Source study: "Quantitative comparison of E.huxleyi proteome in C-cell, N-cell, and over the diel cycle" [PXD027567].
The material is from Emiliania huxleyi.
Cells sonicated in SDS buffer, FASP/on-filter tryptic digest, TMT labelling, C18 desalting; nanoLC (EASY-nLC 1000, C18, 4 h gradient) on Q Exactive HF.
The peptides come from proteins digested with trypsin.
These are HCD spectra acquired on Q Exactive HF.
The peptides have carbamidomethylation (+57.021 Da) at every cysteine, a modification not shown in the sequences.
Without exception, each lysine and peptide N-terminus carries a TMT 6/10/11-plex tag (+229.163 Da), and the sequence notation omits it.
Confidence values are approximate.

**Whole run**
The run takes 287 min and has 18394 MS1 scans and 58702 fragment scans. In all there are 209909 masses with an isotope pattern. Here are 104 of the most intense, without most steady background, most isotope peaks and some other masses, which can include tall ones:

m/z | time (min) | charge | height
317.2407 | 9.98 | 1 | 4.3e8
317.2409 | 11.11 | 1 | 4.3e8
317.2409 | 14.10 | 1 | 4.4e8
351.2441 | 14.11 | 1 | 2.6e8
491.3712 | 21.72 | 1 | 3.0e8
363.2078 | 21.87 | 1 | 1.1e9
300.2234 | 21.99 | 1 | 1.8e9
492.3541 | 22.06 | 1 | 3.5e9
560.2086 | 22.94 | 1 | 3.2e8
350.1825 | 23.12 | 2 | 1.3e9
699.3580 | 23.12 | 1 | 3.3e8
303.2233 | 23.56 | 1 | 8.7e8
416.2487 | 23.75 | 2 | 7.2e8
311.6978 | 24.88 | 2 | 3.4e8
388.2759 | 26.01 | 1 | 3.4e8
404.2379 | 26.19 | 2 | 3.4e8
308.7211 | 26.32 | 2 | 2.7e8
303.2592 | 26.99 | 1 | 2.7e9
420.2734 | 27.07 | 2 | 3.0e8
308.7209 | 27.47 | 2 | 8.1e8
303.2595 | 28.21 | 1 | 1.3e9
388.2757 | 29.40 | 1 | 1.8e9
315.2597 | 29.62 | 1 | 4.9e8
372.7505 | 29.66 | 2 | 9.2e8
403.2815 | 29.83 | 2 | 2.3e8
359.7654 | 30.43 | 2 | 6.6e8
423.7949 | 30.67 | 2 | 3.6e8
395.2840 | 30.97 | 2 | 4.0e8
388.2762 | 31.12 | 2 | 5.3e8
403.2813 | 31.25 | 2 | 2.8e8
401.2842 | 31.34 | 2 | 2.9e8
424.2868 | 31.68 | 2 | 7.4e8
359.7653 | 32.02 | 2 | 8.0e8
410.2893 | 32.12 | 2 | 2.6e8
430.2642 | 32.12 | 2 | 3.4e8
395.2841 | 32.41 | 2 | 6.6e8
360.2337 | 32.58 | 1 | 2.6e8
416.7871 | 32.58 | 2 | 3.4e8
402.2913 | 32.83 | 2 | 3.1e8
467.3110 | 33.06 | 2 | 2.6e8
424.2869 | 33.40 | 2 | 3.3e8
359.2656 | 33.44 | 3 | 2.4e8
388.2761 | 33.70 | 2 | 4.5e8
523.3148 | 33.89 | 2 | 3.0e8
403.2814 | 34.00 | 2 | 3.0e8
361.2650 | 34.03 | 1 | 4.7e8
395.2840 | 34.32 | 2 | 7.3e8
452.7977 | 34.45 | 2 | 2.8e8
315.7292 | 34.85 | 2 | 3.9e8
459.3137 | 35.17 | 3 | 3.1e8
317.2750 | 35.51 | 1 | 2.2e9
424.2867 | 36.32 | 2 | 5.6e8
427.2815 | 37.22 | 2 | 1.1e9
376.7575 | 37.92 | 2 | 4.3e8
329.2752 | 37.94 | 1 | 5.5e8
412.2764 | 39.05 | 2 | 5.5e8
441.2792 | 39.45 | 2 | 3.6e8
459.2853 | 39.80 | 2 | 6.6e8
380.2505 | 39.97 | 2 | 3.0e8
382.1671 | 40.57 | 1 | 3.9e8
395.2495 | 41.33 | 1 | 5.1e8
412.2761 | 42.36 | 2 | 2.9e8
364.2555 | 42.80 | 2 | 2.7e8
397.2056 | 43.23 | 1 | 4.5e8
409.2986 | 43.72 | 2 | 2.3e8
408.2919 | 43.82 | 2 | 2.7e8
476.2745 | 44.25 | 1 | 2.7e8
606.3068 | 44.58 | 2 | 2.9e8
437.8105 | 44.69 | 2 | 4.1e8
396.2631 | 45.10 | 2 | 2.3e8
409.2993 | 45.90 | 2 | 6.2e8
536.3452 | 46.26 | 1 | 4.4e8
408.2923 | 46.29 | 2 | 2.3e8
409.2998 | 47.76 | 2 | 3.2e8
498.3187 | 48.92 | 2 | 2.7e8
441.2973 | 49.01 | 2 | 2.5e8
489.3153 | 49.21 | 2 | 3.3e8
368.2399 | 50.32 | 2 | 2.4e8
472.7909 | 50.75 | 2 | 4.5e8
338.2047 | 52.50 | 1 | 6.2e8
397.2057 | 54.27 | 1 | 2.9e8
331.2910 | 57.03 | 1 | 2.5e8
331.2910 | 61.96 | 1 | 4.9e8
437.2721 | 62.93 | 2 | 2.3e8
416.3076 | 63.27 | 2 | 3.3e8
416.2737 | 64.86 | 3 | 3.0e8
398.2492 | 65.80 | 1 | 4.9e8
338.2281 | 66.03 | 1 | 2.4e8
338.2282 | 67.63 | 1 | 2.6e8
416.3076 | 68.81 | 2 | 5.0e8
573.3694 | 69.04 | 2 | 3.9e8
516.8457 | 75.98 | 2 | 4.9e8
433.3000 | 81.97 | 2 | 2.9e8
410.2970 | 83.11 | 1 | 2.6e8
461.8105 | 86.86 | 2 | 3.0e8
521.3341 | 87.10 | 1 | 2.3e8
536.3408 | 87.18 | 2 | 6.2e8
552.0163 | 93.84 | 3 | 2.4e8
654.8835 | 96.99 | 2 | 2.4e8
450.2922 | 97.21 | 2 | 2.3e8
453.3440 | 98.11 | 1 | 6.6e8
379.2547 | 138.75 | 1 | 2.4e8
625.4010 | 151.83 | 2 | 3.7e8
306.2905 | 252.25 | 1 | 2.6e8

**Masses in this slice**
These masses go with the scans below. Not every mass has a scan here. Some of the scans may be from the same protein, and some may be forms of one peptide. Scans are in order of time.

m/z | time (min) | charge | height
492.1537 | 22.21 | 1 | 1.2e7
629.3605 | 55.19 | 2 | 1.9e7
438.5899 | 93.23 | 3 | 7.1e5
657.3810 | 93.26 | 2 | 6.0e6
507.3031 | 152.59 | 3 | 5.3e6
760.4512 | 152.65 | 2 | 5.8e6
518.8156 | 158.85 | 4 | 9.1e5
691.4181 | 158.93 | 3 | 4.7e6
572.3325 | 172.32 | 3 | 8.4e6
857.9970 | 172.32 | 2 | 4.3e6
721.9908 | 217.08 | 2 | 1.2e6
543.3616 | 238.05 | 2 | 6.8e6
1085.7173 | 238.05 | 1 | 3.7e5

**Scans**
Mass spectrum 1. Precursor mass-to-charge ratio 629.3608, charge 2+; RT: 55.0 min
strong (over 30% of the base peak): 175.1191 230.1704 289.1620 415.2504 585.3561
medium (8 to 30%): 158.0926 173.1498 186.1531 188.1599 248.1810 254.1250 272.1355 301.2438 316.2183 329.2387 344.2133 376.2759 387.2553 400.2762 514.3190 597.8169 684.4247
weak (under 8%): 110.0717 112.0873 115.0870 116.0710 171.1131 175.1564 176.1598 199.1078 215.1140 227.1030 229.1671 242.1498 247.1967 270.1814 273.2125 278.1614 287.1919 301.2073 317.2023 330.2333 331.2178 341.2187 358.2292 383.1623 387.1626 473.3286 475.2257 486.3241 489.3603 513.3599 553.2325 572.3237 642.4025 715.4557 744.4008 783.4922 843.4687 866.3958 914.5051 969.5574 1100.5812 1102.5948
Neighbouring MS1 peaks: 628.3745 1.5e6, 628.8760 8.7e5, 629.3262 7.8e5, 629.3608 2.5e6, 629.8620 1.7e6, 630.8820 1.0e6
Candidate peptides: {"NAVAVVADGGR": "99%"}
Protein: ATP synthase O subunit mitochondrial (EMIHUDRAFT_456269, R1D9U1)
Explained peaks: 112.0873 -> imm(R-NH3), 158.0926 -> y1-NH3, 171.1131 -> AV internal, 175.1191 -> y1, 215.1140 -> y2-NH3, 230.1704 -> tag ion, 242.1498 -> AVA internal, 270.1814 -> VAV internal, 272.1355 -> y3-NH3, 289.1620 -> y3, 316.2183 -> a1, 341.2187 -> AVAV internal, 344.2133 -> b1, 387.1626 -> y4-NH3, 387.2553 -> a2, 415.2504 -> b2, 475.2257 -> y5, 486.3241 -> a3, 514.3190 -> b3, 585.3561 -> b4, 684.4247 -> b5, 744.4008 -> y8, 783.4922 -> b6, 843.4687 -> y9, 914.5051 -> y10, 969.5574 -> b8

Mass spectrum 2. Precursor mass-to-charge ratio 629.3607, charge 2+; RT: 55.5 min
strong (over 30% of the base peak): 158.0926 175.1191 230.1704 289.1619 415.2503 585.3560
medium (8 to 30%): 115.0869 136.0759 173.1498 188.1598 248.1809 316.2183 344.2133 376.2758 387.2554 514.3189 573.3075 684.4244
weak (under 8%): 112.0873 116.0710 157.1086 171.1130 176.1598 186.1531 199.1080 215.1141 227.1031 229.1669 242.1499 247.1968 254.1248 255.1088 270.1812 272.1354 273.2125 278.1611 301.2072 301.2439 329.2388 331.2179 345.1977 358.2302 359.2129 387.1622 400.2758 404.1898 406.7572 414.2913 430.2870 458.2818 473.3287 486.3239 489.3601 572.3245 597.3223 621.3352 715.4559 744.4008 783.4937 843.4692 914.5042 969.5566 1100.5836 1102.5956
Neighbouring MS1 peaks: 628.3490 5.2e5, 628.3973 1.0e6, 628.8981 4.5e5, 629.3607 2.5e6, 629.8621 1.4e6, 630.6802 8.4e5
The same precursor as scan 1. Recurring here: scan 1's b5, b6, b8, y1, y3, y8, y9 and y10.
Candidate peptides: {"NAVAVVADGGR": "99%"}
Protein: ATP synthase O subunit mitochondrial (EMIHUDRAFT_456269, R1D9U1)
Explained peaks: 112.0873 -> imm(R-NH3), 157.1086 -> y1-H2O, 158.0926 -> y1-NH3, 171.1130 -> AV internal, 175.1191 -> y1, 215.1141 -> y2-NH3, 230.1704 -> tag ion, 242.1499 -> AVA internal, 270.1812 -> VAV internal, 272.1354 -> y3-NH3, 289.1619 -> y3, 316.2183 -> a1, 344.2133 -> b1, 387.1622 -> y4-NH3, 387.2554 -> a2, 404.1898 -> y4, 415.2503 -> b2, 486.3239 -> a3, 514.3189 -> b3, 585.3560 -> b4, 684.4244 -> b5, 744.4008 -> y8, 783.4937 -> b6, 843.4692 -> y9, 914.5042 -> y10, 969.5566 -> b8

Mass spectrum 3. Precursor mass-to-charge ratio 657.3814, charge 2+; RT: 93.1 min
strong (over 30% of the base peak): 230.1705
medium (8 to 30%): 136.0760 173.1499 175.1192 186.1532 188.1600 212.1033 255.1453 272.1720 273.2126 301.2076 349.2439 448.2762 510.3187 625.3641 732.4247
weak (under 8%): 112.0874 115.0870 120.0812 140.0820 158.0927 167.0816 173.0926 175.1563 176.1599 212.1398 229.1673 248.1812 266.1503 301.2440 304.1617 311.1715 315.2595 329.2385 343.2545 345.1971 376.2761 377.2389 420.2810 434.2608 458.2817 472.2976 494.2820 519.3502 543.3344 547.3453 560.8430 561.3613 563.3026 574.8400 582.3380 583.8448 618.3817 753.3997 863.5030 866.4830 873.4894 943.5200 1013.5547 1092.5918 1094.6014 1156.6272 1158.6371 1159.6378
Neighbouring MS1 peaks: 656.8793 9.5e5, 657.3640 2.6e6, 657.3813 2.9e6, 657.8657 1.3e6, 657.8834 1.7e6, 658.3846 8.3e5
Candidate peptides: {"AFIGNPNVPR": "99%"}
Protein: ATP synthase O subunit mitochondrial (EMIHUDRAFT_456269, R1D9U1)
Explained peaks: 112.0874 -> imm(R-NH3), 120.0812 -> imm(F), 158.0927 -> y1-NH3, 175.1192 -> y1, 230.1705 -> tag ion, 255.1453 -> y2-NH3, 272.1720 -> y2, 273.2126 -> a1, 301.2076 -> b1, 311.1715 -> PNV internal, 420.2810 -> a2, 448.2762 -> b2, 561.3613 -> b3, 582.3380 -> y5, 618.3817 -> b4, 732.4247 -> b5, 753.3997 -> y7, 866.4830 -> y8, 943.5200 -> b7, 1013.5547 -> y9

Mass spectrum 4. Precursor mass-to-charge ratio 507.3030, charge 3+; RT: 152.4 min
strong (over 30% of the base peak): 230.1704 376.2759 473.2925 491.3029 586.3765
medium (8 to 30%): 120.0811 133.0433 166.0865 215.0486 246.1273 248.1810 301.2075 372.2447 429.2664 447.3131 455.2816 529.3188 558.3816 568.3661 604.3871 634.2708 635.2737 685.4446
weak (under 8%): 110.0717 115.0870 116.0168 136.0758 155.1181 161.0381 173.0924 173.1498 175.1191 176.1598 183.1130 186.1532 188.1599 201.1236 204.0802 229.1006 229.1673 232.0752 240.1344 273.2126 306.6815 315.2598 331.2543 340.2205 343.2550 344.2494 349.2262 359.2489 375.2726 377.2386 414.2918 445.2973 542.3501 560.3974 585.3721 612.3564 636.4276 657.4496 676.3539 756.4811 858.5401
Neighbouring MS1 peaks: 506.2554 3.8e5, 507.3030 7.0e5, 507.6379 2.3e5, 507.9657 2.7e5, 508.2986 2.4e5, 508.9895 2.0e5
Candidate peptides: {"AATLVACLDK": "99%"}
Protein: ATP synthase O subunit mitochondrial (EMIHUDRAFT_456269, R1D9U1)
Explained peaks: 133.0433 -> imm(C(cam)), 173.0924 -> AT internal, 204.0802 -> AC-CO internal, 230.1704 -> tag ion, 232.0752 -> AC internal, 273.2126 -> a1, 301.2075 -> b1, 344.2494 -> a2, 359.2489 -> y1-NH3, 372.2447 -> b2, 376.2759 -> y1, 445.2973 -> a3, 455.2816 -> b3-H2O, 473.2925 -> b3, 491.3029 -> y2, 558.3816 -> a4, 568.3661 -> b4-H2O, 586.3765 -> b4, 604.3871 -> y3, 657.4496 -> a5, 685.4446 -> b5, 756.4811 -> b6

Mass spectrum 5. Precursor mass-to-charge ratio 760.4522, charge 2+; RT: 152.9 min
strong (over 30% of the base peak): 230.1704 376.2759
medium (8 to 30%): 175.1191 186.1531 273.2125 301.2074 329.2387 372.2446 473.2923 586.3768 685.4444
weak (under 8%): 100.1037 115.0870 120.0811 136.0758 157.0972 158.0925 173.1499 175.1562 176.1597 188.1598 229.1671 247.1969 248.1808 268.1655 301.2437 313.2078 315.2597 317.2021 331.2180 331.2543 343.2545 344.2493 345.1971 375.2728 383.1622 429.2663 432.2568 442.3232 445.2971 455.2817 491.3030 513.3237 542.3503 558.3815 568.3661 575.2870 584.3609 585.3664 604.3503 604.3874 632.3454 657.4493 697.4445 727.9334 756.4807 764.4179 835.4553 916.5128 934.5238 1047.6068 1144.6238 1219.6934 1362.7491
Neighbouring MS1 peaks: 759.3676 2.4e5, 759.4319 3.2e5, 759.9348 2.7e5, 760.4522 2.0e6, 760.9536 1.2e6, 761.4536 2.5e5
The same neutral mass as scan 4, in a different charge state. Recurring here: scan 4's b2, b3, b4, b5, b6, y1, y2 and y3.
Candidate peptides: {"AATLVACLDK": "99%"}
Protein: ATP synthase O subunit mitochondrial (EMIHUDRAFT_456269, R1D9U1)
Explained peaks: 230.1704 -> tag ion, 273.2125 -> a1, 301.2074 -> b1, 344.2493 -> a2, 372.2446 -> b2, 376.2759 -> y1, 445.2971 -> a3, 455.2817 -> b3-H2O, 473.2923 -> b3, 491.3030 -> y2, 558.3815 -> a4, 568.3661 -> b4-H2O, 586.3768 -> b4, 604.3874 -> y3, 657.4493 -> a5, 685.4444 -> b5, 756.4807 -> b6, 764.4179 -> y4, 835.4553 -> y5, 916.5128 -> b7, 934.5238 -> y6, 1047.6068 -> y7, 1144.6238 -> b9, 1219.6934 -> y9

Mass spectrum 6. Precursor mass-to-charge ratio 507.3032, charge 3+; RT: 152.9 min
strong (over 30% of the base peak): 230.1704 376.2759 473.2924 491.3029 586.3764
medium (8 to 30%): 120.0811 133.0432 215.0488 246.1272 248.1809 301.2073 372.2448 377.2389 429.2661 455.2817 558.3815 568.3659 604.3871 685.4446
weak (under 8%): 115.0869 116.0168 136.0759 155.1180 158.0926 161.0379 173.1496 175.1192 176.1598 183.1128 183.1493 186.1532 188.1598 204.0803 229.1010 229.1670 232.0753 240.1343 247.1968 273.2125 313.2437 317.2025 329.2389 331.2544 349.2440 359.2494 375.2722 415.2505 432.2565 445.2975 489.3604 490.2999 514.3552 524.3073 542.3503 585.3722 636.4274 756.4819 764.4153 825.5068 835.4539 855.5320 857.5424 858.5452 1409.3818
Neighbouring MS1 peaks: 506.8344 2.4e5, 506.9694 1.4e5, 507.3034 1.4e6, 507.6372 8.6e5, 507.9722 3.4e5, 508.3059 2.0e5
Same precursor as scan 4. Shared peaks include that scan's b2, b3, b4, b5, b6, y1, y2 and y3.
Candidate peptides: {"AATLVACLDK": "99%"}
Protein: ATP synthase O subunit mitochondrial (EMIHUDRAFT_456269, R1D9U1)
Explained peaks: 133.0432 -> imm(C(cam)), 204.0803 -> AC-CO internal, 230.1704 -> tag ion, 232.0753 -> AC internal, 273.2125 -> a1, 301.2073 -> b1, 359.2494 -> y1-NH3, 372.2448 -> b2, 376.2759 -> y1, 445.2975 -> a3, 455.2817 -> b3-H2O, 473.2924 -> b3, 491.3029 -> y2, 524.3073 -> y7++, 558.3815 -> a4, 568.3659 -> b4-H2O, 586.3764 -> b4, 604.3871 -> y3, 685.4446 -> b5, 756.4819 -> b6, 764.4153 -> y4, 835.4539 -> y5

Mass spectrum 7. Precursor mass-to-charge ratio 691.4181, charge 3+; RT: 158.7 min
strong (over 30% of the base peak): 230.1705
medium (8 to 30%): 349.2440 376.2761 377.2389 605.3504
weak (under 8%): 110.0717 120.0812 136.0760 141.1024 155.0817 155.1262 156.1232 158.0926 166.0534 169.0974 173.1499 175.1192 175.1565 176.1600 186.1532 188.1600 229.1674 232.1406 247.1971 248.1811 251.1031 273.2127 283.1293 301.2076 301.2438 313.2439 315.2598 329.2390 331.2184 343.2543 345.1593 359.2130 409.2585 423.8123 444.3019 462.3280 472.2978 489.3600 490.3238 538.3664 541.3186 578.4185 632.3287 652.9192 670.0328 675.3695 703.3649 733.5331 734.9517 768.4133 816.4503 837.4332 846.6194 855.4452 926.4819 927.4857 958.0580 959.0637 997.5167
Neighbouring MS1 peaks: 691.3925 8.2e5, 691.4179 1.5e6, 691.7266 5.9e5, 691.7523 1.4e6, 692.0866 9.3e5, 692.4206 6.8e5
Candidate peptides: {"FIDYSAATQLKK": "99%"}
Protein: ATP synthase O subunit mitochondrial (EMIHUDRAFT_456269, R1D9U1)
Explained peaks: 120.0812 -> imm(F), 136.0760 -> imm(Y), 230.1705 -> tag ion, 349.2440 -> a1, 376.2761 -> y1, 377.2389 -> b1, 423.8123 -> y3++, 462.3280 -> a2, 490.3238 -> b2, 538.3664 -> y5++, 605.3504 -> b3, 652.9192 -> y8++, 733.5331 -> y2, 768.4133 -> b4, 837.4332 -> b5-H2O, 846.6194 -> y3, 855.4452 -> b5, 926.4819 -> b6, 997.5167 -> b7

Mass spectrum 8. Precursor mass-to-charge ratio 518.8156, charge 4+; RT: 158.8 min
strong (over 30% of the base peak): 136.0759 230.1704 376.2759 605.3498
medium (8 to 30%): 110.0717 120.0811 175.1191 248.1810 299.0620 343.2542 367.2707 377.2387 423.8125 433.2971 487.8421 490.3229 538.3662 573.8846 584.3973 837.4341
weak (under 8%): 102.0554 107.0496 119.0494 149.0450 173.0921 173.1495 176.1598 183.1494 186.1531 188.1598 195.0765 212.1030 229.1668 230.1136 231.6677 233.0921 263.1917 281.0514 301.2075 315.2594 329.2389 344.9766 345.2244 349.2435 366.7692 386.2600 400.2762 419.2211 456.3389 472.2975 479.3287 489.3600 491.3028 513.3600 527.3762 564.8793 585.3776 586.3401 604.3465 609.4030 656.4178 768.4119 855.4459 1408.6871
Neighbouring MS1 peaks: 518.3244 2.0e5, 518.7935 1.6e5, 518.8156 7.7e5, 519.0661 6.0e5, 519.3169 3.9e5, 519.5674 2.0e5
The same neutral mass as scan 7, at another charge and at about the same time. Shared peaks include scan 7's b1, b2, b3, b4, b5, y1, y3++ and y5++.
Candidate peptides: {"FIDYSAATQLKK": "99%"}
Protein: ATP synthase O subunit mitochondrial (EMIHUDRAFT_456269, R1D9U1)
Explained peaks: 120.0811 -> imm(F), 136.0759 -> imm(Y), 173.0921 -> AT internal, 212.1030 -> TQ-H2O internal, 230.1136 -> TQ internal, 230.1704 -> tag ion, 349.2435 -> a1, 367.2707 -> y2++, 376.2759 -> y1, 377.2387 -> b1, 423.8125 -> y3++, 479.3287 -> y4-NH3++, 487.8421 -> y4++, 490.3229 -> b2, 538.3662 -> y5++, 564.8793 -> y6-H2O++, 573.8846 -> y6++, 605.3498 -> b3, 609.4030 -> y7++, 768.4119 -> b4, 837.4341 -> b5-H2O, 855.4459 -> b5

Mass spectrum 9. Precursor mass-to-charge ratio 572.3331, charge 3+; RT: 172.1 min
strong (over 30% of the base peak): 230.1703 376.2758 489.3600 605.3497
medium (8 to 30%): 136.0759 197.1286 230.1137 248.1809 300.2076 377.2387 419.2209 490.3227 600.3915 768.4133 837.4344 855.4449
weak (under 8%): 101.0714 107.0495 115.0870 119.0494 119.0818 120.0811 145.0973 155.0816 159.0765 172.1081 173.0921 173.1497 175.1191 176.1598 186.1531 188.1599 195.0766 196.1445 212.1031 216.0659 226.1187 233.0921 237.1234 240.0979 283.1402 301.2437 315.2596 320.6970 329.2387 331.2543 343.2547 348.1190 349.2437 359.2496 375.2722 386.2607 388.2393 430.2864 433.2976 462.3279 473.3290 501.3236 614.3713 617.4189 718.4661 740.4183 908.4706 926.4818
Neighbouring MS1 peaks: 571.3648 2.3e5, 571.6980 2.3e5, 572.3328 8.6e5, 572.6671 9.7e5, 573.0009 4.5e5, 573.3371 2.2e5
Compared with scan 7, this peptide measures about 357.26 Da lighter. Recurring here: that scan's b1, b2, b3, b4, b5, b6 and y1. Moved by the same mass: that scan's y3 to 489.3600 (y2 here).
Candidate peptides: {"FIDYSAATQLK": "99%"}
Protein: ATP synthase O subunit mitochondrial (EMIHUDRAFT_456269, R1D9U1)
Explained peaks: 101.0714 -> imm(Q), 120.0811 -> imm(F), 136.0759 -> imm(Y), 145.0973 -> AT-CO internal, 155.0816 -> AT-H2O internal, 159.0765 -> SA internal, 173.0921 -> AT internal, 212.1031 -> TQ-H2O internal, 230.1137 -> TQ internal, 230.1703 -> tag ion, 349.2437 -> a1, 359.2496 -> y1-NH3, 376.2758 -> y1, 377.2387 -> b1, 462.3279 -> a2, 489.3600 -> y2, 490.3227 -> b2, 600.3915 -> y3-NH3, 605.3497 -> b3, 617.4189 -> y3, 718.4661 -> y4, 740.4183 -> a4, 768.4133 -> b4, 837.4344 -> b5-H2O, 855.4449 -> b5, 908.4706 -> b6-H2O, 926.4818 -> b6

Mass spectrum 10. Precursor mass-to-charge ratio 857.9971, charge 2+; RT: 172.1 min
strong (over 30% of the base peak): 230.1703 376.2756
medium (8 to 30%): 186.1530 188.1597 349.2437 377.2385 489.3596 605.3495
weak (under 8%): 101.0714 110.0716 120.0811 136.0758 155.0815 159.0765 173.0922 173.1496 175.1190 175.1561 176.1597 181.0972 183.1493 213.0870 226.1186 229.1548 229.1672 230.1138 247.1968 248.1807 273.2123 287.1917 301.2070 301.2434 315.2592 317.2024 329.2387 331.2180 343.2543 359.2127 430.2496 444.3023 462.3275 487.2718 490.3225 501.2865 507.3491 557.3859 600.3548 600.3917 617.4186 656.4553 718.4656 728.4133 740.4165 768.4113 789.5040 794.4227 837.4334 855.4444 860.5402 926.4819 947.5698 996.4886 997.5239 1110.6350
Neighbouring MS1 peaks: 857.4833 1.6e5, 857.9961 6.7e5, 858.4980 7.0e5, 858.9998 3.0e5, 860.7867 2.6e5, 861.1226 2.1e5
Same neutral mass as scan 9, in a different charge state and at about the same time. The peaks in common include that scan's b3, b4, b5, b6, y1, y2, y3 and y4.
Candidate peptides: {"FIDYSAATQLK": "99%"}
Protein: ATP synthase O subunit mitochondrial (EMIHUDRAFT_456269, R1D9U1)
Explained peaks: 101.0714 -> imm(Q), 120.0811 -> imm(F), 136.0758 -> imm(Y), 155.0815 -> AT-H2O internal, 159.0765 -> SA internal, 173.0922 -> AT internal, 230.1138 -> TQ internal, 230.1703 -> tag ion, 349.2437 -> a1, 376.2756 -> y1, 377.2385 -> b1, 462.3275 -> a2, 489.3596 -> y2, 490.3225 -> b2, 600.3917 -> y3-NH3, 605.3495 -> b3, 617.4186 -> y3, 718.4656 -> y4, 740.4165 -> a4, 768.4113 -> b4, 789.5040 -> y5, 837.4334 -> b5-H2O, 855.4444 -> b5, 860.5402 -> y6, 926.4819 -> b6, 947.5698 -> y7, 997.5239 -> b7, 1110.6350 -> y8

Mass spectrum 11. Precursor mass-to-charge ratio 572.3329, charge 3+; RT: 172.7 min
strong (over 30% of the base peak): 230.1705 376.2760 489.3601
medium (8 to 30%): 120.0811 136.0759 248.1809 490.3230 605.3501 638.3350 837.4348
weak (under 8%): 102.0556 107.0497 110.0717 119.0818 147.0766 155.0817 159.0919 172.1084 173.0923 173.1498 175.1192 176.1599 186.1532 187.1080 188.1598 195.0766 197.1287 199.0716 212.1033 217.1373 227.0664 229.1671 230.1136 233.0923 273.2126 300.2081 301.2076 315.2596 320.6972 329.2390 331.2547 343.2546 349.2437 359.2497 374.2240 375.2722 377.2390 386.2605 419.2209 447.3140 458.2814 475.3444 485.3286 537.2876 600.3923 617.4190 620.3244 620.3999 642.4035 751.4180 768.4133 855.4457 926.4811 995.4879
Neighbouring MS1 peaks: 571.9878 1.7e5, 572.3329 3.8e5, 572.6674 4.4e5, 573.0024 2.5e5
Same precursor as scan 9. Recurring here: that scan's b2, b3, b4, b5, b6, y1, y2 and y3.
Candidate peptides: {"FIDYSAATQLK": "99%"}
Protein: ATP synthase O subunit mitochondrial (EMIHUDRAFT_456269, R1D9U1)
Explained peaks: 120.0811 -> imm(F), 136.0759 -> imm(Y), 155.0817 -> AT-H2O internal, 173.0923 -> AT internal, 212.1033 -> TQ-H2O internal, 230.1136 -> TQ internal, 230.1705 -> tag ion, 349.2437 -> a1, 359.2497 -> y1-NH3, 376.2760 -> y1, 377.2390 -> b1, 489.3601 -> y2, 490.3230 -> b2, 600.3923 -> y3-NH3, 605.3501 -> b3, 617.4190 -> y3, 768.4133 -> b4, 837.4348 -> b5-H2O, 855.4457 -> b5, 926.4811 -> b6

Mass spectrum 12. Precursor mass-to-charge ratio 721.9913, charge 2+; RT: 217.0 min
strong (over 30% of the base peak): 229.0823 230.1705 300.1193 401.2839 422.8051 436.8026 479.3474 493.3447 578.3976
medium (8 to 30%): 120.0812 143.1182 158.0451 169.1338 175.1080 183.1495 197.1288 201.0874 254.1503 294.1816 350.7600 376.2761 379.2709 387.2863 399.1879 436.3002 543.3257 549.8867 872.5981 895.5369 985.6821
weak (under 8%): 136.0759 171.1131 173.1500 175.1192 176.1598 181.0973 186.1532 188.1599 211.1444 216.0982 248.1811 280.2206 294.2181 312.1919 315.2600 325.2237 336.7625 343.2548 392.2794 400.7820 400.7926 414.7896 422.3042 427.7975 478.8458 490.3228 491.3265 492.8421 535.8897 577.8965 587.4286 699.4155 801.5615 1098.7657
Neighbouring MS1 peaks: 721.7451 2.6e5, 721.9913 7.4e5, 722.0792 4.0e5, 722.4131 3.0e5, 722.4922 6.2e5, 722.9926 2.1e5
Candidate peptides: {"KLTALLGIGV": "90%"}
Protein: ATP synthase O subunit mitochondrial (EMIHUDRAFT_456269, R1D9U1)
Explained peaks: 175.1080 -> y2, 230.1705 -> tag ion, 493.3447 -> b5++, 549.8867 -> b6++, 578.3976 -> b7++, 587.4286 -> b1, 801.5615 -> b3, 872.5981 -> b4, 985.6821 -> b5, 1098.7657 -> b6

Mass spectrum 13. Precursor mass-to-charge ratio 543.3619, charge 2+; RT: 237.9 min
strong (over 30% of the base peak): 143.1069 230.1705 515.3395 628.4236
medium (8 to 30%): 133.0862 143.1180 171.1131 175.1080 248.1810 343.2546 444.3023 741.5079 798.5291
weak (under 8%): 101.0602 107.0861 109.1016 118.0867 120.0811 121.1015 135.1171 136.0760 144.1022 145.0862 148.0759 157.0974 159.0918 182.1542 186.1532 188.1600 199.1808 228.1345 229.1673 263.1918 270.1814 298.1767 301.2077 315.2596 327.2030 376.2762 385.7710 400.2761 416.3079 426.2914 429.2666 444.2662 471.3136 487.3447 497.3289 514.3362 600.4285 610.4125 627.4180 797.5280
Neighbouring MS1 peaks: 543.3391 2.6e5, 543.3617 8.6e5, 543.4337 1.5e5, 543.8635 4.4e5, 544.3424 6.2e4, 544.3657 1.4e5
Relative to scan 12, this peptide measures about 357.26 Da lighter. The peaks in common include that scan's y2. Shifted by that mass: scan 12's b3 to 444.3023 (b2 here), b4 to 515.3395 (b3 here), b5 to 628.4236 (b4 here), b6 to 741.5079 (b5 here).
Candidate peptides: {"LTALLGIGV": "99%"}
Protein: ATP synthase O subunit mitochondrial (EMIHUDRAFT_456269, R1D9U1)
Explained peaks: 118.0867 -> y1, 143.1180 -> LG-CO internal, 157.0974 -> y2-H2O, 171.1131 -> LG internal, 175.1080 -> y2, 228.1345 -> GIG internal, 230.1705 -> tag ion, 270.1814 -> y3-H2O, 315.2596 -> a1, 327.2030 -> y4-H2O, 343.2546 -> b1, 416.3079 -> a2, 426.2914 -> b2-H2O, 444.3023 -> b2, 487.3447 -> a3, 497.3289 -> b3-H2O, 515.3395 -> b3, 600.4285 -> a4, 610.4125 -> b4-H2O, 628.4236 -> b4, 741.5079 -> b5, 798.5291 -> b6

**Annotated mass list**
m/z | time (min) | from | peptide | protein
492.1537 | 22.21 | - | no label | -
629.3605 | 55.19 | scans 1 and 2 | NAVAVVADGGR | ATP synthase O subunit mitochondrial (R1D9U1)
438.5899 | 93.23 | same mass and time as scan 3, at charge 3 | AFIGNPNVPR | ATP synthase O subunit mitochondrial (R1D9U1)
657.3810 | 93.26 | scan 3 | AFIGNPNVPR | ATP synthase O subunit mitochondrial (R1D9U1)
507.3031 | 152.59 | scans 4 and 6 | AATLVACLDK | ATP synthase O subunit mitochondrial (R1D9U1)
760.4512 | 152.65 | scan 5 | AATLVACLDK | ATP synthase O subunit mitochondrial (R1D9U1)
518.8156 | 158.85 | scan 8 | FIDYSAATQLKK | ATP synthase O subunit mitochondrial (R1D9U1)
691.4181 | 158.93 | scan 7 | FIDYSAATQLKK | ATP synthase O subunit mitochondrial (R1D9U1)
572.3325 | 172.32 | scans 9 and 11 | FIDYSAATQLK | ATP synthase O subunit mitochondrial (R1D9U1)
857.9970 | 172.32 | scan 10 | FIDYSAATQLK | ATP synthase O subunit mitochondrial (R1D9U1)
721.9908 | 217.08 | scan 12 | KLTALLGIGV | ATP synthase O subunit mitochondrial (R1D9U1)
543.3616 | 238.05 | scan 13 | LTALLGIGV | ATP synthase O subunit mitochondrial (R1D9U1)
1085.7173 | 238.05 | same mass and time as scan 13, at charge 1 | LTALLGIGV | ATP synthase O subunit mitochondrial (R1D9U1)

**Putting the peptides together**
- Scans 1, 2, 3, 4, 5, 6, 7, 8, 9, 10, 11, 12 and 13: 7 peptides of ATP synthase O subunit mitochondrial (EMIHUDRAFT_456269, R1D9U1). These scans cover residues 71-80, 84-93, 102-112 and 171-191 of its 191 residues.